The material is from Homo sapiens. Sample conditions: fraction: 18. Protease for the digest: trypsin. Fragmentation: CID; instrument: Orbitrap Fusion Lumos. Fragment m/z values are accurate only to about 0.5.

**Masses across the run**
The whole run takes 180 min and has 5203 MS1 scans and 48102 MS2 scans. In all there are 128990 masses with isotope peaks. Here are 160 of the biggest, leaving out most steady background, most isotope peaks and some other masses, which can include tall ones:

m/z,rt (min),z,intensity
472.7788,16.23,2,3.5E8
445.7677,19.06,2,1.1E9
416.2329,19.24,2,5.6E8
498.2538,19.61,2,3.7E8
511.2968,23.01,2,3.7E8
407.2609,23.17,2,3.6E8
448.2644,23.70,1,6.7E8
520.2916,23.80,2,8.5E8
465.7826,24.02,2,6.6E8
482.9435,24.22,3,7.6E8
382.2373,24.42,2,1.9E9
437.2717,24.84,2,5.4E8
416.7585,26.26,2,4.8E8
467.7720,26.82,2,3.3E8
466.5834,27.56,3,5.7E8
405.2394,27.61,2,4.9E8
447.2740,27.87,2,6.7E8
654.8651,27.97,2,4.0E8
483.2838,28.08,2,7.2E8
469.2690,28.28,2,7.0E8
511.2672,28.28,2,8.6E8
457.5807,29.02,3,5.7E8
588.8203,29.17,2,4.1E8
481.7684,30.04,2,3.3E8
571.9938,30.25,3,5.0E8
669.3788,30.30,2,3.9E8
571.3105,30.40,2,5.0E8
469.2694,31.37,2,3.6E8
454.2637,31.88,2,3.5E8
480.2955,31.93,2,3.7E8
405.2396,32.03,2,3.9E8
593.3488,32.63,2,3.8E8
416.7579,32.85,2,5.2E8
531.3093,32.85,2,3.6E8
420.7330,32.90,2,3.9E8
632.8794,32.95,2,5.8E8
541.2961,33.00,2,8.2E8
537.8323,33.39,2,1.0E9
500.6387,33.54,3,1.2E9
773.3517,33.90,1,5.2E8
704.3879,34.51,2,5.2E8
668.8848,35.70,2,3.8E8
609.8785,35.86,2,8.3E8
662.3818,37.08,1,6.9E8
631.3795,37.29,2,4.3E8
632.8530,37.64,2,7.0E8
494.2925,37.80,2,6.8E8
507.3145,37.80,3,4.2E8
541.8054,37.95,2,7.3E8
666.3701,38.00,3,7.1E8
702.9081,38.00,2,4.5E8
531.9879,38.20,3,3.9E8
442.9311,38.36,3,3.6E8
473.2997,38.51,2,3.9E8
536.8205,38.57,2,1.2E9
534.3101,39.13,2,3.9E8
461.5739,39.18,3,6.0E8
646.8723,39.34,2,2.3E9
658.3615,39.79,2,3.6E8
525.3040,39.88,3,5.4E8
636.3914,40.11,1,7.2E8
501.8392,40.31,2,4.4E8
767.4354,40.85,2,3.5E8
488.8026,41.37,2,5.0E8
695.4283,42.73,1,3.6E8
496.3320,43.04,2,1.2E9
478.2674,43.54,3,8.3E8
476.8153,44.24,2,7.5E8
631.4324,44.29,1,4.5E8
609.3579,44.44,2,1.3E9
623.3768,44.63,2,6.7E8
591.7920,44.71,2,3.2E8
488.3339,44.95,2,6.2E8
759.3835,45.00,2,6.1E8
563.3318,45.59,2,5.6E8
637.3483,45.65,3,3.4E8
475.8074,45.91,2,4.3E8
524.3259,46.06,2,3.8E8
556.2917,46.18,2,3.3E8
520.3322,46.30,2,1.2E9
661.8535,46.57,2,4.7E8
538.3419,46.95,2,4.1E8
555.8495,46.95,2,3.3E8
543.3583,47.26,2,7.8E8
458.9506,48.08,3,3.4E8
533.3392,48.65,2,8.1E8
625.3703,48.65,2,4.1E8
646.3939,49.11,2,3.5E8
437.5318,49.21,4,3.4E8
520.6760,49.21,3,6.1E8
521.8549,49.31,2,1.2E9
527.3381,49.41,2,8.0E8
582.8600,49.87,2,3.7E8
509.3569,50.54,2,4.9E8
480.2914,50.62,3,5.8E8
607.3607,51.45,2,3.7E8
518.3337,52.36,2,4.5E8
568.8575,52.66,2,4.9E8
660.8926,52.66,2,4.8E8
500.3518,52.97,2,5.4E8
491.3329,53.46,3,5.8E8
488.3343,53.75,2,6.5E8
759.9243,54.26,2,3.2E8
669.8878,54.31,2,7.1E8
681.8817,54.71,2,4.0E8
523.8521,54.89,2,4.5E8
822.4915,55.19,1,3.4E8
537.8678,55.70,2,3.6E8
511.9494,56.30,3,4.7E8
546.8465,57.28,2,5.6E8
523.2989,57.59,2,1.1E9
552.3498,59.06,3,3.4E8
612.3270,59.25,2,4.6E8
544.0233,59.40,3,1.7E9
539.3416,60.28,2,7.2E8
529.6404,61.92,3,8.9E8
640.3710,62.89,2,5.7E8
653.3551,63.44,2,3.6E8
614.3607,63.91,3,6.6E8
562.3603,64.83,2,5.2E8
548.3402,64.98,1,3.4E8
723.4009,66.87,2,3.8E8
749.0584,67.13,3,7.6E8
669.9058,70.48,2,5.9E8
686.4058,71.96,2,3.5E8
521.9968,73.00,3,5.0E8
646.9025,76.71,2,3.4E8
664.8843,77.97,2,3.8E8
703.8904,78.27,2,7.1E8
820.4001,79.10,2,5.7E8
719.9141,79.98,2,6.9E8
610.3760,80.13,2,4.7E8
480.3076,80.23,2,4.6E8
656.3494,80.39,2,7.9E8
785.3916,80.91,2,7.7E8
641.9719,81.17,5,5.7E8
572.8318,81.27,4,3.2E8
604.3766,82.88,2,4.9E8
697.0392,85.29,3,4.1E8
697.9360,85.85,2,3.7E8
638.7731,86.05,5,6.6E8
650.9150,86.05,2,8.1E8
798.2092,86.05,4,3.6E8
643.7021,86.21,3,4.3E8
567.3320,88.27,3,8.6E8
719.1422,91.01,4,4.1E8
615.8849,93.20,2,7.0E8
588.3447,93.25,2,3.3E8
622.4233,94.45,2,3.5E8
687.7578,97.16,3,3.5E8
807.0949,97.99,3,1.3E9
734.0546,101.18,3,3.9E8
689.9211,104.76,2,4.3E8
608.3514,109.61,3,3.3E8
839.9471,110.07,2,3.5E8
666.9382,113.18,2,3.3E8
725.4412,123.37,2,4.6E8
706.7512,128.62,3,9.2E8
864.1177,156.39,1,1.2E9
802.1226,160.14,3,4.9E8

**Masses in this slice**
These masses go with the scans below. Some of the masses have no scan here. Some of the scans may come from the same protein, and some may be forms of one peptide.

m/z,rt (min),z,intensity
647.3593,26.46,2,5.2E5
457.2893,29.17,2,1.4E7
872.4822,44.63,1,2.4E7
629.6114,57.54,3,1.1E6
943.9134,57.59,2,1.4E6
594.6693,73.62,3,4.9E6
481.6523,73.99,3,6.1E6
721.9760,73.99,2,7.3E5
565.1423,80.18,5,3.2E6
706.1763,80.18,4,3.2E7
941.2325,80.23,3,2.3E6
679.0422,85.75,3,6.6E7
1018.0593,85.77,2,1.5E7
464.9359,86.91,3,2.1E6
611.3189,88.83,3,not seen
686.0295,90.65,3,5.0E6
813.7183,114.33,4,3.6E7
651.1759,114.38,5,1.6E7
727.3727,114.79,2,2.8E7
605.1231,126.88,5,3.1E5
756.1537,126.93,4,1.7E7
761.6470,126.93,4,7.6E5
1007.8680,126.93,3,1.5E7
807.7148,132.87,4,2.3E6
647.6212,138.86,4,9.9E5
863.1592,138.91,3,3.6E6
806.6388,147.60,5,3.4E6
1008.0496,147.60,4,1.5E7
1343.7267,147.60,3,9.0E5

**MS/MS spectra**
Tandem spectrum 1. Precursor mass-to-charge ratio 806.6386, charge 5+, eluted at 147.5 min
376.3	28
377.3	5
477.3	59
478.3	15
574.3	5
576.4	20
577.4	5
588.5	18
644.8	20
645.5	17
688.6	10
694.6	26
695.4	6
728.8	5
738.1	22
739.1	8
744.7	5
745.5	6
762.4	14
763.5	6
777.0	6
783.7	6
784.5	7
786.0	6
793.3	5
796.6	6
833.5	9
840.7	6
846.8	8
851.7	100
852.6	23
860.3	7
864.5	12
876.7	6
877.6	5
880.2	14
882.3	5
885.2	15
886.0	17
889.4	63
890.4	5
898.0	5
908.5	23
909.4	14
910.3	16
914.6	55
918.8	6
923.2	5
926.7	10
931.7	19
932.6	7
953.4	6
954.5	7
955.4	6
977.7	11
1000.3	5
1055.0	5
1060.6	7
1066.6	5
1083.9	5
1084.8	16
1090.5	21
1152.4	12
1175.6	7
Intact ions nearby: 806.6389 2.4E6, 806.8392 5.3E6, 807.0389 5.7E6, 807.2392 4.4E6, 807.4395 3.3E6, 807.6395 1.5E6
Candidate: [TMT6plex]-TELATYPGIIVSNIC[Carbamidomethyl]PGPVQSNIVENSLAGEVTK[TMT6plex]
Chance of being right: 90%
Could also be: none
Ion assignments: 376.3 (y1 +K[TMT6plex]) | 477.3 (y2 +T) | 576.4 (y3 +V) | 762.4 (y5 +GE) | 833.5 (y6 +A) | 574.3 (y9^2+ +NSL) | 688.6 (y11^2+ +VE) | 1084.8 (y19^2+) | 908.5 (b6) | 1175.6 (b9 +PGI) | 588.5 (b9^2+) | 694.6 (b11^2+ +IV) | 738.1 (b12^2+ +S) | 851.7 (b14^2+ +NI) | 931.7 (b15^2+ +C[Carbamidomethyl]) | 377.3 (y1 iso1) | 478.3 (y2 iso1) | 577.4 (y3 iso1) | 763.5 (y5 iso1) | 909.4 (b6 iso1)

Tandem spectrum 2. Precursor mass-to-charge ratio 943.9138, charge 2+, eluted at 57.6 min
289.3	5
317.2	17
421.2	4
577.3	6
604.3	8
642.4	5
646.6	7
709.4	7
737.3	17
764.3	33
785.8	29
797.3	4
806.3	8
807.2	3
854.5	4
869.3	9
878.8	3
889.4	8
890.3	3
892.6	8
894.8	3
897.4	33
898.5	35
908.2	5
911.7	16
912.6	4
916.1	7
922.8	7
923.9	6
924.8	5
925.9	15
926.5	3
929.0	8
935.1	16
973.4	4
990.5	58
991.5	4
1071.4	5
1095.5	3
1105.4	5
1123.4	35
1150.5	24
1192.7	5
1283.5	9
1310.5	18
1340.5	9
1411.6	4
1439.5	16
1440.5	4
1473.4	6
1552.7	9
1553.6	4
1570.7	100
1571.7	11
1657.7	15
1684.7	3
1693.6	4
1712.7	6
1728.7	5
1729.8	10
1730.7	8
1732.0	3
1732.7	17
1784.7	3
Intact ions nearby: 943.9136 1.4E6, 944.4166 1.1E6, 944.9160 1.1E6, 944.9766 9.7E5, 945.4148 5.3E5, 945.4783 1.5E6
Candidate: [TMT6plex]-SPYC[Carbamidomethyl]C[Carbamidomethyl]PEC[Carbamidomethyl]GVLC[Carbamidomethyl]R
Chance of being right: 99%
Could also be: none
Ion assignments: 604.3 (y5) | 764.3 (y6 +C[Carbamidomethyl]) | 990.5 (y8 +PE) | 1150.5 (y9 +C[Carbamidomethyl]) | 1310.5 (y10 +C[Carbamidomethyl]) | 1570.7 (y12 +PY) | 785.8 (y12^2+) | 317.2 (b1 +[TMT6plex]-S) | 577.3 (b3 +PY) | 737.3 (b4 +C[Carbamidomethyl]) | 897.4 (b5 +C[Carbamidomethyl]) | 1123.4 (b7 +PE) | 1283.5 (b8 +C[Carbamidomethyl]) | 1340.5 (b9 +G) | 1439.5 (b10 +V) | 1552.7 (b11 +L) | 1712.7 (b12 +C[Carbamidomethyl]) | 973.4 (y8-17) | 1105.4 (b7-18) | 289.3 (a1) | 709.4 (a4) | 869.3 (a5) | 1095.5 (a7) | 1411.6 (a10) | 1684.7 (a12) | 935.1 (precursor-18^2+) | 991.5 (y8 iso1) | 1440.5 (b10 iso1) | 1571.7 (y12 iso1)

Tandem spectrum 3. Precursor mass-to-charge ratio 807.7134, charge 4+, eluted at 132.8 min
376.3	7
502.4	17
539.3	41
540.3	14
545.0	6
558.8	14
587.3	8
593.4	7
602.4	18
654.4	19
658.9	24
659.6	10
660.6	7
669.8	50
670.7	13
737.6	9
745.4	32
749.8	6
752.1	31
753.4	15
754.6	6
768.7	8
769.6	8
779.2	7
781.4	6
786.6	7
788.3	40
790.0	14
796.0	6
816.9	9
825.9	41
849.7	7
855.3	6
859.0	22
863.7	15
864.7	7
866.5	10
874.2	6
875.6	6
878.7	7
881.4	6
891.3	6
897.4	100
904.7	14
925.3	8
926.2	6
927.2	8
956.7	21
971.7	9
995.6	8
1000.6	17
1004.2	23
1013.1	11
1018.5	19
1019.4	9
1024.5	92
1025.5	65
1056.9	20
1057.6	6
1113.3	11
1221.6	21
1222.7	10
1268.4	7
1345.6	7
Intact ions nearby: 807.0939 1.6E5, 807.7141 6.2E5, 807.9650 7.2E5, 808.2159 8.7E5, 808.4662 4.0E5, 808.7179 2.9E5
Candidate: [TMT6plex]-SAEK[TMT6plex]EISLWFK[TMT6plex]PEELVDYK[TMT6plex]
Chance of being right: 99%
Could also be: none
Ion assignments: 376.3 (y1 +K[TMT6plex]) | 539.3 (y2 +Y) | 654.4 (y3 +D) | 753.4 (y4 +V) | 866.5 (y5 +L) | 995.6 (y6 +E) | 1221.6 (y8 +PE) | 790.0 (y9^2+ +K[TMT6plex]) | 863.7 (y10^2+ +F) | 956.7 (y11^2+ +W) | 1013.1 (y12^2+ +L) | 1056.9 (y13^2+ +S) | 1113.3 (y14^2+ +I) | 904.7 (y16^3+ +K[TMT6plex]E) | 502.4 (b5^2+) | 558.8 (b6^2+ +I) | 602.4 (b7^2+ +S) | 658.9 (b8^2+ +L) | 752.1 (b9^2+ +W) | 745.4 (b13^3+) | 788.3 (b14^3+ +E) | 859.0 (b16^3+ +LV) | 897.4 (b17^3+ +D) | 669.8 (b11^3+ or y12-18^3+) | 816.9 (b10-17^2+ or b10-18^2+) | 825.9 (b10^2+ or b15^3+) | 1004.2 (b11^2+ or y12-18^2+) | 540.3 (y2 iso1) | 1222.7 (y8 iso1)

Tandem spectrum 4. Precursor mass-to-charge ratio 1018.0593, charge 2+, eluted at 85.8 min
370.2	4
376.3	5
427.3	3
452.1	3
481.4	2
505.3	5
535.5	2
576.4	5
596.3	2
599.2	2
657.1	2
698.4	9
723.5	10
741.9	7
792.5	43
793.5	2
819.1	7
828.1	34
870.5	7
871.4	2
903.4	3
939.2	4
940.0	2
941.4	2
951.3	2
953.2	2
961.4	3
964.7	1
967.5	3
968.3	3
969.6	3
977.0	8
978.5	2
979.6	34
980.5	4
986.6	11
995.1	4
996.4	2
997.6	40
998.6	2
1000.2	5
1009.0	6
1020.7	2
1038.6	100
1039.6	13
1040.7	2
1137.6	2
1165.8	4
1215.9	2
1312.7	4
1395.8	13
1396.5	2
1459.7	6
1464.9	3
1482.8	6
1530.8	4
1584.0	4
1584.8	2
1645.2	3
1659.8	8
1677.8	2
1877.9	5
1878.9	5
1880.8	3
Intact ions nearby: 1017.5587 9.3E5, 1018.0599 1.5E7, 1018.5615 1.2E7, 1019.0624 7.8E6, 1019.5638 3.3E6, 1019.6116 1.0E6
Candidate: [TMT6plex]-C[Trioxidation]ATSK[TMT6plex]PAFFAEK[TMT6plex]
Chance of being right: 90%
Could also be: none
Ion assignments: 376.3 (y1 +K[TMT6plex]) | 505.3 (y2 +E) | 576.4 (y3 +A) | 723.5 (y4 +F) | 870.5 (y5 +F) | 941.4 (y6 +A) | 1038.6 (y7 +P) | 1395.8 (y8 +K[TMT6plex]) | 698.4 (y8^2+) | 1482.8 (y9 +S) | 741.9 (y9^2+) | 1584.0 (y10 +T) | 792.5 (y10^2+) | 828.1 (y11^2+ +A) | 452.1 (b2 +[TMT6plex]-C[Trioxidation]A) | 997.6 (b5 +TSK[TMT6plex]) | 1165.8 (b7 +PA) | 1312.7 (b8 +F) | 1459.7 (b9 +F) | 1530.8 (b10 +A) | 1659.8 (b11 +E) | 1020.7 (y7-18) | 1464.9 (y9-18) | 819.1 (y11-18^2+) | 979.6 (b5-18) | 969.6 (a5) | 1009.0 (precursor-18^2+) | 871.4 (y5 iso1) | 998.6 (b5 iso1) | 1039.6 (y7 iso1) | 1584.8 (y10 iso1)

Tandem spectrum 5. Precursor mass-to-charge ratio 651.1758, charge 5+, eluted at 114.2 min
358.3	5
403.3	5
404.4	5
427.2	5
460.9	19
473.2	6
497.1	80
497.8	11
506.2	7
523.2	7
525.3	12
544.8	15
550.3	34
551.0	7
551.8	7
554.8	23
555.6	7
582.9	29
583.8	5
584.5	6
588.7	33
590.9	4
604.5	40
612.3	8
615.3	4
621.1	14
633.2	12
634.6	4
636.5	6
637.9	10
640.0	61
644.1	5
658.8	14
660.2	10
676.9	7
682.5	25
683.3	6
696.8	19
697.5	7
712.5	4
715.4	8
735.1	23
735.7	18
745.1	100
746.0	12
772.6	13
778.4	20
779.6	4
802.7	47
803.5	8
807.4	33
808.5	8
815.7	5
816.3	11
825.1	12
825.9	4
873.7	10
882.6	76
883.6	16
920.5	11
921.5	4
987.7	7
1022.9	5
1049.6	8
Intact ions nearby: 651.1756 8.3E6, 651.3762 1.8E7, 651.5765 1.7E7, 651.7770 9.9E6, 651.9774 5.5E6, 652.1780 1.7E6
Candidate: [TMT6plex]-EFPGFLENQK[TMT6plex]DPLAVDK[TMT6plex]IM[Oxidation]K[TMT6plex]
Chance of being right: 99%
Could also be: none
Ion assignments: 523.2 (y2 +M[Oxidation]K[TMT6plex]) | 636.5 (y3 +I) | 554.8 (y5^2+ +DK[TMT6plex]) | 604.5 (y6^2+ +V) | 640.0 (y7^2+ +A) | 745.1 (y9^2+ +PL) | 802.7 (y10^2+ +D) | 778.4 (y14^3+) | 660.2 (b4) | 807.4 (b5 +F) | 920.5 (b6 +L) | 1049.6 (b7 +E) | 825.1 (b10^2+ +NQK[TMT6plex]) | 882.6 (b11^2+ +D) | 987.7 (b13^2+ +PL) | 358.3 (y1-18) | 873.7 (b11-18^2+) | 808.5 (b5 iso1) | 921.5 (b6 iso1)

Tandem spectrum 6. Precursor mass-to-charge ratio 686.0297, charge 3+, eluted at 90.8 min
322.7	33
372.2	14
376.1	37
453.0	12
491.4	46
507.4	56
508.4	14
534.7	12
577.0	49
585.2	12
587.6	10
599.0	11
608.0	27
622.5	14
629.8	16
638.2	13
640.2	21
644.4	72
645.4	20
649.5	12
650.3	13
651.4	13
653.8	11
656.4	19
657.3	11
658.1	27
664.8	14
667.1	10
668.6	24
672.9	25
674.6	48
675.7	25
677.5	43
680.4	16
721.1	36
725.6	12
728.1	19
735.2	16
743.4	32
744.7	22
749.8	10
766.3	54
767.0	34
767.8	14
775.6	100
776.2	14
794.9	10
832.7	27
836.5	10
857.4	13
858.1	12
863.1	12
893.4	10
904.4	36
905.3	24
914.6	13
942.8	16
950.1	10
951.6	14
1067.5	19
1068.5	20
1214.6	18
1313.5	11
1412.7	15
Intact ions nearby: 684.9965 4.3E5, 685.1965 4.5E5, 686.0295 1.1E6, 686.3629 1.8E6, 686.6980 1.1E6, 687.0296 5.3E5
Candidate: [TMT6plex]-TIAC[Carbamidomethyl]NDYFVVHMK[TMT6plex]
Chance of being right: 99%
Could also be: none
Ion assignments: 376.1 (y1 +K[TMT6plex]) | 507.4 (y2 +M) | 644.4 (y3 +H) | 322.7 (y3^2+) | 743.4 (y4 +V) | 577.0 (y7^2+ +YFV) | 904.4 (b6) | 453.0 (b6^2+) | 1067.5 (b7 +Y) | 534.7 (b7^2+) | 1214.6 (b8 +F) | 608.0 (b8^2+) | 1313.5 (b9 +V) | 1412.7 (b10 +V) | 775.6 (b11^2+ +H) | 599.0 (b8-18^2+) | 766.3 (b11-18^2+) | 680.4 (precursor-18^3+) | 508.4 (y2 iso1) | 645.4 (y3 iso1) | 905.3 (b6 iso1)

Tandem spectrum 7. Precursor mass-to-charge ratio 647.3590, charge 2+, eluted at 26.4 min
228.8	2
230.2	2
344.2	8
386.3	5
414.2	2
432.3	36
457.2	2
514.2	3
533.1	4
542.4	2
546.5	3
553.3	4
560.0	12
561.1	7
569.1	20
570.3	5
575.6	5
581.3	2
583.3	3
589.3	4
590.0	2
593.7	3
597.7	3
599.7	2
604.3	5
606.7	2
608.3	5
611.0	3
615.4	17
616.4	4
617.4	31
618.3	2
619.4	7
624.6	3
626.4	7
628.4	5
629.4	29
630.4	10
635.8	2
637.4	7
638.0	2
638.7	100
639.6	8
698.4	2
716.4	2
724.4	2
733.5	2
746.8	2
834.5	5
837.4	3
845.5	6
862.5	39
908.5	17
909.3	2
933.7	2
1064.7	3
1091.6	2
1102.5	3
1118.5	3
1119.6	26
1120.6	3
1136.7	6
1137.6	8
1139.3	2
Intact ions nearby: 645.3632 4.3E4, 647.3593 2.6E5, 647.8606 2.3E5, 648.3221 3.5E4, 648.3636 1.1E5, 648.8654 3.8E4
Candidate: [TMT6plex]-RALYEAGER
Chance of being right: 99%
Could also be: none
Ion assignments: 432.3 (y4) | 724.4 (y6 +YE) | 837.4 (y7 +L) | 908.5 (y8 +A) | 386.3 (b1 +[TMT6plex]-R) | 457.2 (b2 +A) | 733.5 (b4 +LY) | 862.5 (b5 +E) | 933.7 (b6 +A) | 1119.6 (b8 +GE) | 344.2 (y3-17) | 414.2 (y4-18) | 553.3 (b3-17) | 716.4 (b4-17) | 845.5 (b5-17) | 1102.5 (b8-17) | 542.4 (a3) | 638.7 (precursor-18^2+) | 909.3 (y8 iso1) | 1120.6 (b8 iso1)

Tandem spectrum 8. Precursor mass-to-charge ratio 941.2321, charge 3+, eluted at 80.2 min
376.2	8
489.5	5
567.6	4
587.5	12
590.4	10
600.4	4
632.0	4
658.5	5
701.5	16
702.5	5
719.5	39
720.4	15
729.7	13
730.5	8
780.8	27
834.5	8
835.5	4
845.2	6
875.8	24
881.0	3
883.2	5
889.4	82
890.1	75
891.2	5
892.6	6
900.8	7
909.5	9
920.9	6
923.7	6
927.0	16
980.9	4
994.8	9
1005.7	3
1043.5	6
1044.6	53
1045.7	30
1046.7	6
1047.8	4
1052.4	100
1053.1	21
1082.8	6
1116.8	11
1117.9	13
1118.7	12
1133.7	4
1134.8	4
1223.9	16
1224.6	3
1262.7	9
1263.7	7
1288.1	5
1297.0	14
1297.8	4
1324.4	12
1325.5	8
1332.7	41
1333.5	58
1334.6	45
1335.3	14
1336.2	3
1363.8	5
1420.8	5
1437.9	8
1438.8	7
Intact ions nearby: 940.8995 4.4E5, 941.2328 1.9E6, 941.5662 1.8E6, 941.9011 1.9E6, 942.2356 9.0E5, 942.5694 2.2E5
Candidate: [TMT6plex]-K[TMT6plex]AAYLQETGK[TMT6plex]PLDETLK[TMT6plex]
Chance of being right: 99%
Could also be: none
Ion assignments: 376.2 (y1 +K[TMT6plex]) | 489.5 (y2 +L) | 590.4 (y3 +T) | 719.5 (y4 +E) | 834.5 (y5 +D) | 1044.6 (y7 +PL) | 780.8 (y10^2+ +TGK[TMT6plex]) | 845.2 (y11^2+ +E) | 909.5 (y12^2+ +Q) | 1082.8 (y15^2+ +AYL) | 587.5 (b1 +[TMT6plex]-K[TMT6plex]) | 658.5 (b2 +A) | 892.6 (b4 +AY) | 1005.7 (b5 +L) | 1133.7 (b6 +Q) | 567.6 (b6^2+) | 1262.7 (b7 +E) | 632.0 (b7^2+) | 1363.8 (b8 +T) | 1420.8 (b9 +G) | 889.4 (b10^2+ +K[TMT6plex]) | 994.8 (b12^2+ +PL) | 1052.4 (b13^2+ +D) | 1116.8 (b14^2+ +E) | 1223.9 (b16^2+ +TL) | 701.5 (a3 or y8^2+) | 729.7 (b3 or y9^2+) | 720.4 (y4 iso1) | 835.5 (y5 iso1) | 1045.7 (y7 iso1) | 1263.7 (b7 iso1)

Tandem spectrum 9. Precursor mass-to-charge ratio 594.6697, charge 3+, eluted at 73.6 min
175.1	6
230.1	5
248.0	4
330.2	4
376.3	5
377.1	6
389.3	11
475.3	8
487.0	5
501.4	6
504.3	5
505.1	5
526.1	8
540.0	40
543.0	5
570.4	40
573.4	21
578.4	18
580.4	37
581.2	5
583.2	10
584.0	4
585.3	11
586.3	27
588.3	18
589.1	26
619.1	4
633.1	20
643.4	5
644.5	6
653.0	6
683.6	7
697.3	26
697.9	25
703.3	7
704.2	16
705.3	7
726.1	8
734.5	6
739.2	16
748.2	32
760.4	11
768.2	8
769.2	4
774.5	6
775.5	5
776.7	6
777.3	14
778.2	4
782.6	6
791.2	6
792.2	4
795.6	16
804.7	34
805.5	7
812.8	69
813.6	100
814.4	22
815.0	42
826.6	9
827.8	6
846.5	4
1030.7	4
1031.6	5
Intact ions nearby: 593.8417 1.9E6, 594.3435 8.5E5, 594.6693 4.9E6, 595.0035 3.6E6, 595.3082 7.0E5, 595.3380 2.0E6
Candidate: [TMT6plex]-FTNK[TMT6plex]EWETIR
Chance of being right: 99%
Could also be: none
Ion assignments: 175.1 (y1 +R) | 389.3 (y3 +TI) | 704.2 (y5 +WE) | 653.0 (y8^2+ +NK[TMT6plex]E) | 703.3 (y9^2+ +T) | 377.1 (b1 +[TMT6plex]-F) | 475.3 (b4^2+ +TNK[TMT6plex]) | 540.0 (b5^2+ +E) | 633.1 (b6^2+ +W) | 697.3 (b7^2+ +E) | 748.2 (b8^2+ +T) | 804.7 (b9^2+ +I) | 795.6 (b9-18^2+) | 589.1 (precursor-18^3+) | 705.3 (y5 iso1)

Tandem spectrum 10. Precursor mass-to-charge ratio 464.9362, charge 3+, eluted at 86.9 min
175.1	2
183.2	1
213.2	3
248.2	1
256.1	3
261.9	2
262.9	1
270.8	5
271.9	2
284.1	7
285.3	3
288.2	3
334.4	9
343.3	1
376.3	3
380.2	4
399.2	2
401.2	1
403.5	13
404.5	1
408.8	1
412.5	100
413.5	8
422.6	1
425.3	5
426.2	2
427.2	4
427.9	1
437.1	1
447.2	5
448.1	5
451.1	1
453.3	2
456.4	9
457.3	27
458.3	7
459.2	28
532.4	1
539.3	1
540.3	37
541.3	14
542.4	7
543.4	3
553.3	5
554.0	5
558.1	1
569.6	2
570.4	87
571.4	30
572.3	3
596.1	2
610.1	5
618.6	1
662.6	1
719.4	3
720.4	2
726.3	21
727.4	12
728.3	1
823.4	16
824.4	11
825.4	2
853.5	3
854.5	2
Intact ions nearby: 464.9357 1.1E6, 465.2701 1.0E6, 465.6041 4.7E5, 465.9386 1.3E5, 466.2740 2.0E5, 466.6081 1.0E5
Candidate: [TMT6plex]-LNIPWN[Deamidated]HIR
Chance of being right: 98%
Could also be: none
Ion assignments: 288.2 (y2 +IR) | 425.3 (y3 +H) | 213.2 (y3^2+) | 540.3 (y4 +N[Deamidated]) | 270.8 (y4^2+) | 726.3 (y5 +W) | 823.4 (y6 +P) | 412.5 (y6^2+) | 457.3 (b2 +[TMT6plex]-LN) | 570.4 (b3 +I) | 334.4 (b4^2+ +P) | 853.5 (b5 +W) | 459.2 (precursor-18^3+) | 426.2 (y3 iso1) | 458.3 (b2 iso1) | 541.3 (y4 iso1) | 571.4 (b3 iso1) | 727.4 (y5 iso1) | 854.5 (b5 iso1)

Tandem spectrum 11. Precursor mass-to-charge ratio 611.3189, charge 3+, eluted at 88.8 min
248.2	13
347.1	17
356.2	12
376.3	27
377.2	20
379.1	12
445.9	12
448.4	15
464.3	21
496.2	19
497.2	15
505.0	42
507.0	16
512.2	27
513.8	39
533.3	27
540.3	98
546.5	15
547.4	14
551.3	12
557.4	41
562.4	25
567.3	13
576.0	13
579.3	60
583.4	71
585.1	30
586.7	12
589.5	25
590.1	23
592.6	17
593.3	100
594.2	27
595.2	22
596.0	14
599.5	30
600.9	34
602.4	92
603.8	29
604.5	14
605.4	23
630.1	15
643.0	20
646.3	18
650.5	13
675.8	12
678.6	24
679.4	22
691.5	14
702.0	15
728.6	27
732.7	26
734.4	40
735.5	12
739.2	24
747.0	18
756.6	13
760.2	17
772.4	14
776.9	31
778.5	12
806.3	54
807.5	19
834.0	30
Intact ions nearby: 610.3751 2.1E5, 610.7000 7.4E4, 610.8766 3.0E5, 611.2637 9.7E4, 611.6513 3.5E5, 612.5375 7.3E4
Candidate: [TMT6plex]-DLVPGDTVC[Carbamidomethyl]LSVGDR
Chance of being right: 90%
Could also be: none
Ion assignments: 347.1 (y3 +GDR) | 533.3 (y5 +SV) | 646.3 (y6 +L) | 806.3 (y7 +C[Carbamidomethyl]) | 590.1 (y11^2+) | 557.4 (b3 +[TMT6plex]-DLV) | 464.3 (b7^2+) | 513.8 (b8^2+ +V) | 650.5 (b10^2+ +C[Carbamidomethyl]L) | 505.0 (b8-18^2+) | 734.4 (b12-18^2+) | 807.5 (y7 iso1)

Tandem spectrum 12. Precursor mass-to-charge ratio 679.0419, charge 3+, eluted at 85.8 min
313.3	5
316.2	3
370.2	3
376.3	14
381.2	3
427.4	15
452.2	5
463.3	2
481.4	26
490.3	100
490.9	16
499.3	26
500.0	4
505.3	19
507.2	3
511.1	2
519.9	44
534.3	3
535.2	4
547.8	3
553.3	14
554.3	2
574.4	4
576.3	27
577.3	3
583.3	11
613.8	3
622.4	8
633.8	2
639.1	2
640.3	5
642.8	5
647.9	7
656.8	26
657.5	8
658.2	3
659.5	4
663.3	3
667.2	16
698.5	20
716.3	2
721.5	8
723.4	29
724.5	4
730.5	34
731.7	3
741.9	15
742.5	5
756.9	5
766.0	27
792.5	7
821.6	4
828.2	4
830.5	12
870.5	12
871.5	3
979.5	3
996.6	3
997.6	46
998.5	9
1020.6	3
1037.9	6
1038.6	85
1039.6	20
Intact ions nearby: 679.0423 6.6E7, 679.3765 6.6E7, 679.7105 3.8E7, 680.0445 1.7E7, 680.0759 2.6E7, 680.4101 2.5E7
The same neutral mass as scan 4, in a different charge state and at about the same time. The peaks in common include scan 4's y2, y3, y4, y5, y7, y8^2+, y9^2+ and y10^2+.
Candidate: [TMT6plex]-C[Trioxidation]ATSK[TMT6plex]PAFFAEK[TMT6plex]
Chance of being right: 90%
Could also be: none
Ion assignments: 376.3 (y1 +K[TMT6plex]) | 505.3 (y2 +E) | 576.3 (y3 +A) | 723.4 (y4 +F) | 870.5 (y5 +F) | 1038.6 (y7 +PA) | 519.9 (y7^2+) | 698.5 (y8^2+ +K[TMT6plex]) | 741.9 (y9^2+ +S) | 792.5 (y10^2+ +T) | 381.2 (b1 +[TMT6plex]-C[Trioxidation]) | 452.2 (b2 +A) | 553.3 (b3 +T) | 640.3 (b4 +S) | 997.6 (b5 +K[TMT6plex]) | 499.3 (b5^2+) | 547.8 (b6^2+ +P) | 583.3 (b7^2+ +A) | 656.8 (b8^2+ +F) | 730.5 (b9^2+ +F) | 766.0 (b10^2+ +A) | 830.5 (b11^2+ +E) | 1020.6 (y7-18) | 979.5 (b5-18) | 554.3 (b3 iso1) | 577.3 (y3 iso1) | 724.5 (y4 iso1) | 871.5 (y5 iso1) | 998.5 (b5 iso1) | 1039.6 (y7 iso1)

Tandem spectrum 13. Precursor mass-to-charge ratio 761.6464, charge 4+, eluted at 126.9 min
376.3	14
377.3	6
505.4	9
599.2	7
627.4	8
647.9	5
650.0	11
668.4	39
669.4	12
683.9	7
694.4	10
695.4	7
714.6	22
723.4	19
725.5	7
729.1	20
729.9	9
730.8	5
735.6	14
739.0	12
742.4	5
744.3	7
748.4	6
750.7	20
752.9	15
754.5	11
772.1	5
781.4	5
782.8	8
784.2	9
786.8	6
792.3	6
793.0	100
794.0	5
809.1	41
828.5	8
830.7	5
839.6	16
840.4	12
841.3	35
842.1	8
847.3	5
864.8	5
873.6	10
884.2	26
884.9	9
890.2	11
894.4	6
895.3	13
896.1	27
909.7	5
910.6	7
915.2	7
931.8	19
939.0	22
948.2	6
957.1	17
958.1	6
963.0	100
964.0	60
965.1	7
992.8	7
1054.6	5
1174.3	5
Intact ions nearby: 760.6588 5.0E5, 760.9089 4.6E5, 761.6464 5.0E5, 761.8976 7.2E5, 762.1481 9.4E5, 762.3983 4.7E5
Candidate: [TMT6plex]-MYGISLC[Carbamidomethyl]QAILDETK[TMT6plex]GDYEK[TMT6plex] with a sodium ion in place of a proton (+21.982 Da); the site is not settled
Chance of being right: 90%
Could also be: none
Ion assignments: 376.3 (y1 +K[TMT6plex]) | 505.4 (y2 +E) | 668.4 (y3 +Y) | 650.0 (y7^2+) | 714.6 (y8^2+ +E) | 839.6 (y10^2+ +LD[Cation:Na]) | 896.1 (y11^2+ +I) | 931.8 (y12^2+ +A) | 784.2 (y16^3+) | 895.3 (y19^3+ +YGI) | 694.4 (b4) | 781.4 (b5 +S) | 894.4 (b6 +L) | 1054.6 (b7 +C[Carbamidomethyl]) | 683.9 (b10^2+ +QAI) | 809.1 (b12^2+ +LD[Cation:Na]) | 873.6 (b13^2+ +E) | 669.4 (y3 iso1)

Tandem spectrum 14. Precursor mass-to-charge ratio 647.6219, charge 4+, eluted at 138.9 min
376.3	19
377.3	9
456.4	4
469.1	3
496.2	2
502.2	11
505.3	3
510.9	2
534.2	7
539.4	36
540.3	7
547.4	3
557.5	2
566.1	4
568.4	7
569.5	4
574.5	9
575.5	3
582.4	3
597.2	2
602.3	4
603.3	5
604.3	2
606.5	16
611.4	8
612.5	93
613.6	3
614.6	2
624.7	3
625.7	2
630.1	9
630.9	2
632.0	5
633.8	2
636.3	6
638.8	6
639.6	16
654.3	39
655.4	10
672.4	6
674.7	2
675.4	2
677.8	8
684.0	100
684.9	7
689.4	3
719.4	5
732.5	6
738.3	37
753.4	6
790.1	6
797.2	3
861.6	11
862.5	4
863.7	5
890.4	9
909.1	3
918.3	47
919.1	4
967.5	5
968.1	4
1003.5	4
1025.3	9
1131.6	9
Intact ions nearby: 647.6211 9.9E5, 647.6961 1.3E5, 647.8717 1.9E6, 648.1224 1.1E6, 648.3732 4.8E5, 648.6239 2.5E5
Relative to scan 3, the neutral mass is about 640.37 Da lighter. Recurring here: scan 3's y1, y2, y3, y4, y9^2+ and y10^2+.
Candidate: [TMT6plex]-EISLW[Trp->Kynurenin]FK[TMT6plex]PEELVDYK[TMT6plex]
Chance of being right: 90%
Could also be: none
Ion assignments: 376.3 (y1 +K[TMT6plex]) | 539.4 (y2 +Y) | 654.3 (y3 +D) | 753.4 (y4 +V) | 611.4 (y8^2+) | 790.1 (y9^2+ +K[TMT6plex]) | 863.7 (y10^2+ +F) | 639.6 (y11^3+ +W[Trp->Kynurenin]) | 672.4 (b4) | 684.0 (b7^2+ +W[Trp->Kynurenin]FK[TMT6plex]) | 732.5 (b8^2+ +P) | 797.2 (b9^2+ +E) | 861.6 (b10^2+ +E) | 918.3 (b11^2+ +L) | 1025.3 (b13^2+ +VD) | 540.3 (y2 iso1) | 655.4 (y3 iso1)

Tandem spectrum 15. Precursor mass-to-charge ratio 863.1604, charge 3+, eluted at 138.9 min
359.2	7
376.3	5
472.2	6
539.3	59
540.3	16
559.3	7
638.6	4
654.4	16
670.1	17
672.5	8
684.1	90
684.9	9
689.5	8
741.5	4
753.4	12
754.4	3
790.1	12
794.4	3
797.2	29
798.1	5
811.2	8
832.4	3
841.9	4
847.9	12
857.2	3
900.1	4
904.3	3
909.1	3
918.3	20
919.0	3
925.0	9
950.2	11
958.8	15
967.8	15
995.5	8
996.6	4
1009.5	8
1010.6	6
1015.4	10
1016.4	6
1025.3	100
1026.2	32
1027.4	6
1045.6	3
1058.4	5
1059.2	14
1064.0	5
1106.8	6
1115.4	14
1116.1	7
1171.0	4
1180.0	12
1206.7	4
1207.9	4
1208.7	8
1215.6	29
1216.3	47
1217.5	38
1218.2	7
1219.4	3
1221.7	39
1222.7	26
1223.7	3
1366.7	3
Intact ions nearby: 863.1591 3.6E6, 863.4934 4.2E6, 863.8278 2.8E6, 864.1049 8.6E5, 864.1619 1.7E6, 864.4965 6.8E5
Same neutral mass as scan 14, at another charge and at about the same time. Shared peaks include scan 14's b9^2+, b11^2+, b13^2+, y1, y2, y3, y4 and y9^2+.
Candidate: [TMT6plex]-EISLW[Trp->Kynurenin]FK[TMT6plex]PEELVDYK[TMT6plex]
Chance of being right: 90%
Could also be: none
Ion assignments: 376.3 (y1 +K[TMT6plex]) | 539.3 (y2 +Y) | 654.4 (y3 +D) | 753.4 (y4 +V) | 995.5 (y6 +EL) | 1221.7 (y8 +PE) | 790.1 (y9^2+ +K[TMT6plex]) | 1015.4 (y12^2+ +LW[Trp->Kynurenin]F) | 1115.4 (y14^2+ +IS) | 359.2 (b1 +[TMT6plex]-E) | 472.2 (b2 +I) | 559.3 (b3 +S) | 672.5 (b4 +L) | 1009.5 (b6 +W[Trp->Kynurenin]F) | 1366.7 (b7 +K[TMT6plex]) | 684.1 (b7^2+) | 797.2 (b9^2+ +PE) | 918.3 (b11^2+ +EL) | 967.8 (b12^2+ +V) | 1025.3 (b13^2+ +D) | 958.8 (y11^2+ or b12-18^2+) | 540.3 (y2 iso1) | 754.4 (y4 iso1) | 996.6 (y6 iso1) | 1010.6 (b6 iso1) | 1222.7 (y8 iso1)

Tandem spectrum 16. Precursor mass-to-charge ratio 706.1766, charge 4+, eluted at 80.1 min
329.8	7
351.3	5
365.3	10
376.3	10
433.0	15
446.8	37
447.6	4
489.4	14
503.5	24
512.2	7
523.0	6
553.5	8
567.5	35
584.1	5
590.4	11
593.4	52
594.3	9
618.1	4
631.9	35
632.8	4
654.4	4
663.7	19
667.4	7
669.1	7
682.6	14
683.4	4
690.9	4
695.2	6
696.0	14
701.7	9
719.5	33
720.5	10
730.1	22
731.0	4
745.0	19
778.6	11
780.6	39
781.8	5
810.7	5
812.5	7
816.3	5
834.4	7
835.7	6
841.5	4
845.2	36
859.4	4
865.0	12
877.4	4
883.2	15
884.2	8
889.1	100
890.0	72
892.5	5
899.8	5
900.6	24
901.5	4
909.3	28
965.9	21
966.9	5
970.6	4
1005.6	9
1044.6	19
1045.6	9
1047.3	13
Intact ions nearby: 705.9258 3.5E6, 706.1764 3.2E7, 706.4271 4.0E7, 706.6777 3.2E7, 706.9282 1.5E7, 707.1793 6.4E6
The same neutral mass as scan 8, in a different charge state and at about the same time. Shared peaks include that scan's y2, y3, y4, y5, y7, y10^2+, y11^2+ and y12^2+.
Candidate: [TMT6plex]-K[TMT6plex]AAYLQETGK[TMT6plex]PLDETLK[TMT6plex]
Chance of being right: 99%
Could also be: none
Ion assignments: 376.3 (y1 +K[TMT6plex]) | 489.4 (y2 +L) | 590.4 (y3 +T) | 719.5 (y4 +E) | 834.4 (y5 +D) | 1044.6 (y7 +PL) | 523.0 (y7^2+) | 730.1 (y9^2+ +GK[TMT6plex]) | 780.6 (y10^2+ +T) | 845.2 (y11^2+ +E) | 909.3 (y12^2+ +Q) | 965.9 (y13^2+ +L) | 1047.3 (y14^2+ +Y) | 329.8 (b2^2+ +[TMT6plex]-K[TMT6plex]A) | 365.3 (b3^2+ +A) | 892.5 (b4 +Y) | 446.8 (b4^2+) | 1005.6 (b5 +L) | 503.5 (b5^2+) | 567.5 (b6^2+ +Q) | 631.9 (b7^2+ +E) | 682.6 (b8^2+ +T) | 593.4 (b10^3+ +GK[TMT6plex]) | 663.7 (b12^3+ +PL) | 745.0 (b14^3+ +DE) | 778.6 (b15^3+ +T) | 720.5 (y4 iso1) | 1045.6 (y7 iso1)

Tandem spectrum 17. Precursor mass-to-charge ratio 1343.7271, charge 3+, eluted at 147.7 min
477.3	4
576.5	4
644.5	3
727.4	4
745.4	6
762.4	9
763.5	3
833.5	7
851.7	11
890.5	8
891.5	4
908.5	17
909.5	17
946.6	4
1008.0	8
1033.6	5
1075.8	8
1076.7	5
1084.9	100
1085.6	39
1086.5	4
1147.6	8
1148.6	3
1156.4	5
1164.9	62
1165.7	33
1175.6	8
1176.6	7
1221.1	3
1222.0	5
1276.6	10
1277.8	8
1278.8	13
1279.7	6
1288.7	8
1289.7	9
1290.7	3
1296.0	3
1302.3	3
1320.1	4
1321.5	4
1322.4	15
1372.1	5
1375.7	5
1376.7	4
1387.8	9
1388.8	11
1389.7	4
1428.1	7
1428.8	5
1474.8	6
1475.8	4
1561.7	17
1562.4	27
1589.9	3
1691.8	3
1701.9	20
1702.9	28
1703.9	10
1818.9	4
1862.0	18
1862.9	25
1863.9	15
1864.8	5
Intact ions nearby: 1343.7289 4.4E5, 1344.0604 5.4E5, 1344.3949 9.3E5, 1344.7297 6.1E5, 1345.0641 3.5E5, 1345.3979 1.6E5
Same neutral mass as scan 1, in a different charge state and at about the same time. Shared peaks include scan 1's b6, b9, b14^2+, y2, y3, y5, y6 and y19^2+.
Candidate: [TMT6plex]-TELATYPGIIVSNIC[Carbamidomethyl]PGPVQSNIVENSLAGEVTK[TMT6plex]
Chance of being right: 99%
Could also be: none
Ion assignments: 477.3 (y2 +TK[TMT6plex]) | 576.5 (y3 +V) | 762.4 (y5 +GE) | 833.5 (y6 +A) | 946.6 (y7 +L) | 1033.6 (y8 +S) | 1147.6 (y9 +N) | 1276.6 (y10 +E) | 1375.7 (y11 +V) | 1008.0 (y17^2+) | 1084.9 (y19^2+ +PG) | 1164.9 (y20^2+ +C[Carbamidomethyl]) | 1221.1 (y21^2+ +I) | 1321.5 (y23^2+ +SN) | 1561.7 (y28^2+) | 644.5 (b4) | 908.5 (b6 +TY) | 1175.6 (b9 +PGI) | 1288.7 (b10 +I) | 1387.8 (b11 +V) | 1474.8 (b12 +S) | 1701.9 (b14 +NI) | 851.7 (b14^2+) | 1862.0 (b15 +C[Carbamidomethyl]) | 1075.8 (y19-18^2+) | 727.4 (b5-18) | 890.5 (b6-18) | 1589.9 (b28-18^2+) | 763.5 (y5 iso1) | 891.5 (b6-18 iso1) | 1148.6 (y9 iso1) | 1176.6 (b9 iso1) | 1277.8 (y10 iso1) | 1376.7 (y11 iso1) | 1475.8 (b12 iso1) | 1862.9 (b15 iso1)

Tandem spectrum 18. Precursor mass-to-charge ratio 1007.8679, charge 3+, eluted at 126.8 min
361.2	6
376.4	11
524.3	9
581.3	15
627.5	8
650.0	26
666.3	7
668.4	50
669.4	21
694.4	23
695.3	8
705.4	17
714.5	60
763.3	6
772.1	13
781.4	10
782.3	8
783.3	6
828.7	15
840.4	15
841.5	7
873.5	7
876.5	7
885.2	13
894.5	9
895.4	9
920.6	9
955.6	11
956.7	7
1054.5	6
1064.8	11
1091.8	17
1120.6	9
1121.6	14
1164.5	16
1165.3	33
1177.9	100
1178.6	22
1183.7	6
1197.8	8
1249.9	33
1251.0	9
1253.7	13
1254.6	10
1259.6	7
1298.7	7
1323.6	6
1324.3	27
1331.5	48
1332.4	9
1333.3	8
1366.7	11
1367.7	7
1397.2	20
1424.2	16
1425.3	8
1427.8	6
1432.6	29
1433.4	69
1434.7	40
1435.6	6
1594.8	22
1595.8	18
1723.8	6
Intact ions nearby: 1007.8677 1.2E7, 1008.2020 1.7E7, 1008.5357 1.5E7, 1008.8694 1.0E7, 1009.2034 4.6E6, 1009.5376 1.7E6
Relative to scan 13, this peptide measures about 21.97 Da lighter. Recurring here: that scan's b4, b5, b6, b7, y1, y3, y7^2+ and y8^2+. Moved by the same mass, divided by the ion's charge: that scan's y10^2+ to 828.7, y11^2+ to 885.2, y12^2+ to 920.6.
Candidate: [TMT6plex]-MYGISLC[Carbamidomethyl]QAILDETK[TMT6plex]GDYEK[TMT6plex]
Chance of being right: 99%
Could also be: none
Ion assignments: 376.4 (y1 +K[TMT6plex]) | 668.4 (y3 +YE) | 840.4 (y5 +GD) | 1197.8 (y6 +K[TMT6plex]) | 1298.7 (y7 +T) | 650.0 (y7^2+) | 1427.8 (y8 +E) | 714.5 (y8^2+) | 772.1 (y9^2+ +D) | 828.7 (y10^2+ +L) | 885.2 (y11^2+ +I) | 920.6 (y12^2+ +A) | 1064.8 (y14^2+ +C[Carbamidomethyl]Q) | 1249.9 (y18^2+) | 1331.5 (y19^2+ +Y) | 361.2 (b1 +[TMT6plex]-M) | 524.3 (b2 +Y) | 581.3 (b3 +G) | 694.4 (b4 +I) | 781.4 (b5 +S) | 894.5 (b6 +L) | 1054.5 (b7 +C[Carbamidomethyl]) | 1253.7 (b9 +QA) | 627.5 (b9^2+) | 1366.7 (b10 +I) | 1594.8 (b12 +LD) | 1723.8 (b13 +E) | 1091.8 (b15^2+ +TK[TMT6plex]) | 1120.6 (b16^2+ +G) | 1177.9 (b17^2+ +D) | 1259.6 (b18^2+ +Y) | 1323.6 (b19^2+ +E) | 763.3 (b5-18) | 666.3 (a4) | 1164.5 (b8-18 or y16^2+) | 669.4 (y3 iso1) | 695.3 (b4 iso1) | 841.5 (y5 iso1) | 1254.6 (b9 iso1) | 1367.7 (b10 iso1) | 1595.8 (b12 iso1)

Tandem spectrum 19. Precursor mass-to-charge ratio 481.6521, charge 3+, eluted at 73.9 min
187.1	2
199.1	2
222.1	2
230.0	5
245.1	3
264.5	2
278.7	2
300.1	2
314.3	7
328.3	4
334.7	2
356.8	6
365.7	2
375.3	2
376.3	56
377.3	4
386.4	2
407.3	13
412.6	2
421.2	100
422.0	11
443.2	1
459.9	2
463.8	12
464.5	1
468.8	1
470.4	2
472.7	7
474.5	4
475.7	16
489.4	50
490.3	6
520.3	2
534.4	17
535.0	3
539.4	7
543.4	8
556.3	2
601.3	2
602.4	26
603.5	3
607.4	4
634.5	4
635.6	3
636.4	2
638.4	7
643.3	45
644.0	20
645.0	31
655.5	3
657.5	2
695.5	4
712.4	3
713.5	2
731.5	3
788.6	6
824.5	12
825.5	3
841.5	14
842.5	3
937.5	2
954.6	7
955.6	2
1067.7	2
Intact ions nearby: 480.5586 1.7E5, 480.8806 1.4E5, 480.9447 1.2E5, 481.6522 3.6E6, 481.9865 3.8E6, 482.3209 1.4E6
Candidate: [TMT6plex]-RGLVGEIIK[TMT6plex]
Chance of being right: 99%
Could also be: none
Ion assignments: 376.3 (y1 +K[TMT6plex]) | 489.4 (y2 +I) | 602.4 (y3 +I) | 731.5 (y4 +E) | 788.6 (y5 +G) | 655.5 (b4) | 328.3 (b4^2+) | 712.4 (b5 +G) | 356.8 (b5^2+) | 841.5 (b6 +E) | 421.2 (b6^2+) | 954.6 (b7 +I) | 1067.7 (b8 +I) | 534.4 (b8^2+) | 539.4 (b3-17) | 638.4 (b4-17) | 695.5 (b5-17) | 824.5 (b6-17) | 937.5 (b7-17) | 475.7 (precursor-18^3+) | 377.3 (y1 iso1) | 490.3 (y2 iso1) | 603.5 (y3 iso1) | 825.5 (b6-17 iso1) | 842.5 (b6 iso1) | 955.6 (b7 iso1)

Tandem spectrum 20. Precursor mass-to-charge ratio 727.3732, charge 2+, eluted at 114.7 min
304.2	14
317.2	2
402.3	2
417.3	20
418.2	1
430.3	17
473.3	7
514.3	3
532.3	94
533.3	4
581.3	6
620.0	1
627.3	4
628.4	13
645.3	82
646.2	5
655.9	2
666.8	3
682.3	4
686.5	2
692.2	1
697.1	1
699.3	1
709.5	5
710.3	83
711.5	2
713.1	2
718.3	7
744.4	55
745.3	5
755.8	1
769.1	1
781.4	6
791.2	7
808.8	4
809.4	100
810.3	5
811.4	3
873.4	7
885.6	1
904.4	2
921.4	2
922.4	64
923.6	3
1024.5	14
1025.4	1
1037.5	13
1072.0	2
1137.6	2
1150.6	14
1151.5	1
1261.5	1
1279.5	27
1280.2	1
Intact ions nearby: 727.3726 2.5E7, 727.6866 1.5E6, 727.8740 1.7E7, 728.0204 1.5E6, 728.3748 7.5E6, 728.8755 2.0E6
Candidate: [TMT6plex]-SIC[Trioxidation]EVLDLER
Chance of being right: 90%
Could also be: none
Ion assignments: 304.2 (y2 +ER) | 417.3 (y3 +L) | 532.3 (y4 +D) | 645.3 (y5 +L) | 744.4 (y6 +V) | 873.4 (y7 +E) | 1024.5 (y8 +C[Trioxidation]) | 317.2 (b1 +[TMT6plex]-S) | 430.3 (b2 +I) | 581.3 (b3 +C[Trioxidation]) | 710.3 (b4 +E) | 809.4 (b5 +V) | 922.4 (b6 +L) | 1037.5 (b7 +D) | 1150.6 (b8 +L) | 1279.5 (b9 +E) | 514.3 (y4-18) | 627.3 (y5-18) | 628.4 (y5-17) | 904.4 (b6-18) | 402.3 (a2) | 682.3 (a4) | 781.4 (a5) | 718.3 (precursor-18^2+) | 418.2 (y3 iso1) | 533.3 (y4 iso1) | 646.2 (y5 iso1) | 711.5 (b4 iso1) | 745.3 (y6 iso1) | 810.3 (b5 iso1) | 923.6 (b6 iso1) | 1025.4 (y8 iso1) | 1151.5 (b8 iso1)

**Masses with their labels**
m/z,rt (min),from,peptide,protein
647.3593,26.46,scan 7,[TMT6plex]-RALYEAGER,ANXA1
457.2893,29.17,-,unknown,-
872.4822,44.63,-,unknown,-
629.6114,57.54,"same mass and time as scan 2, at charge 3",[TMT6plex]-SPYC[Carbamidomethyl]C[Carbamidomethyl]PEC[Carbamidomethyl]GVLC[Carbamidomethyl]R,ZNF592
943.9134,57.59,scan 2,[TMT6plex]-SPYC[Carbamidomethyl]C[Carbamidomethyl]PEC[Carbamidomethyl]GVLC[Carbamidomethyl]R,ZNF592
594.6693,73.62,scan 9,[TMT6plex]-FTNK[TMT6plex]EWETIR,AASDHPPT
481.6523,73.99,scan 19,[TMT6plex]-RGLVGEIIK[TMT6plex],NME2 (or a close relative)
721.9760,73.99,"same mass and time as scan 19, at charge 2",[TMT6plex]-RGLVGEIIK[TMT6plex],NME2 (or a close relative)
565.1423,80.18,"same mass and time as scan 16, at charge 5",[TMT6plex]-K[TMT6plex]AAYLQETGK[TMT6plex]PLDETLK[TMT6plex],ANXA1
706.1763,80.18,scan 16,[TMT6plex]-K[TMT6plex]AAYLQETGK[TMT6plex]PLDETLK[TMT6plex],ANXA1
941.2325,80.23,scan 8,[TMT6plex]-K[TMT6plex]AAYLQETGK[TMT6plex]PLDETLK[TMT6plex],ANXA1
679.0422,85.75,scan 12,[TMT6plex]-C[Trioxidation]ATSK[TMT6plex]PAFFAEK[TMT6plex],ANXA1
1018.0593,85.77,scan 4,[TMT6plex]-C[Trioxidation]ATSK[TMT6plex]PAFFAEK[TMT6plex],ANXA1
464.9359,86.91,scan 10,[TMT6plex]-LNIPWN[Deamidated]HIR,AASDHPPT
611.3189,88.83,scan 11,[TMT6plex]-DLVPGDTVC[Carbamidomethyl]LSVGDR,ATP2C1
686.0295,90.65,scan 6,[TMT6plex]-TIAC[Carbamidomethyl]NDYFVVHMK[TMT6plex],S100A10
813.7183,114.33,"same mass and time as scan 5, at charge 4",[TMT6plex]-EFPGFLENQK[TMT6plex]DPLAVDK[TMT6plex]IM[Oxidation]K[TMT6plex],S100A10
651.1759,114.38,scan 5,[TMT6plex]-EFPGFLENQK[TMT6plex]DPLAVDK[TMT6plex]IM[Oxidation]K[TMT6plex],S100A10
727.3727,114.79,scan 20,[TMT6plex]-SIC[Trioxidation]EVLDLER,DEK
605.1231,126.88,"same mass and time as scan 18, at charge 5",[TMT6plex]-MYGISLC[Carbamidomethyl]QAILDETK[TMT6plex]GDYEK[TMT6plex],ANXA1
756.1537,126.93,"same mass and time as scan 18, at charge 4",[TMT6plex]-MYGISLC[Carbamidomethyl]QAILDETK[TMT6plex]GDYEK[TMT6plex],ANXA1
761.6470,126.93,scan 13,"[TMT6plex]-MYGISLC[Carbamidomethyl]QAILDETK[TMT6plex]GDYEK[TMT6plex] plus a sodium ion in place of a proton (+21.982 Da), site not determined",ANXA1
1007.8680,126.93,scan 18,[TMT6plex]-MYGISLC[Carbamidomethyl]QAILDETK[TMT6plex]GDYEK[TMT6plex],ANXA1
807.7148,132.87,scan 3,[TMT6plex]-SAEK[TMT6plex]EISLWFK[TMT6plex]PEELVDYK[TMT6plex],NME2
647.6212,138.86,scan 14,[TMT6plex]-EISLW[Trp->Kynurenin]FK[TMT6plex]PEELVDYK[TMT6plex],NME2
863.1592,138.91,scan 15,[TMT6plex]-EISLW[Trp->Kynurenin]FK[TMT6plex]PEELVDYK[TMT6plex],NME2
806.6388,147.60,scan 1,[TMT6plex]-TELATYPGIIVSNIC[Carbamidomethyl]PGPVQSNIVENSLAGEVTK[TMT6plex],DHRS7
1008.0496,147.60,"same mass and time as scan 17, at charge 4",[TMT6plex]-TELATYPGIIVSNIC[Carbamidomethyl]PGPVQSNIVENSLAGEVTK[TMT6plex],DHRS7
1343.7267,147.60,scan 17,[TMT6plex]-TELATYPGIIVSNIC[Carbamidomethyl]PGPVQSNIVENSLAGEVTK[TMT6plex],DHRS7

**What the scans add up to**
- Scans 3, 14, 15 and 19: 3 peptides of Nucleoside diphosphate kinase B (NME2, P22392). These scans cover residues 18-26 and 125-143 of its 152 residues. 1 of the peptides could also come from a close relative.
- Scans 4, 7, 8, 12, 13, 16 and 18: 4 peptides of Annexin A1 (ANXA1, P04083). These scans cover residues 81-97, 204-212, 270-281 and 318-337 of its 346 residues.
- Scans 5 and 6: 2 peptides of Protein S100-A10 (S100A10, P60903). These scans cover residues 38-57 and 80-92 of its 97 residues.
- Scans 9 and 10: 2 peptides of L-aminoadipate-semialdehyde dehydrogenase-phosphopantetheinyl transferase (AASDHPPT, Q9NRN7). These scans cover residues 75-83 and 152-161 of its 309 residues.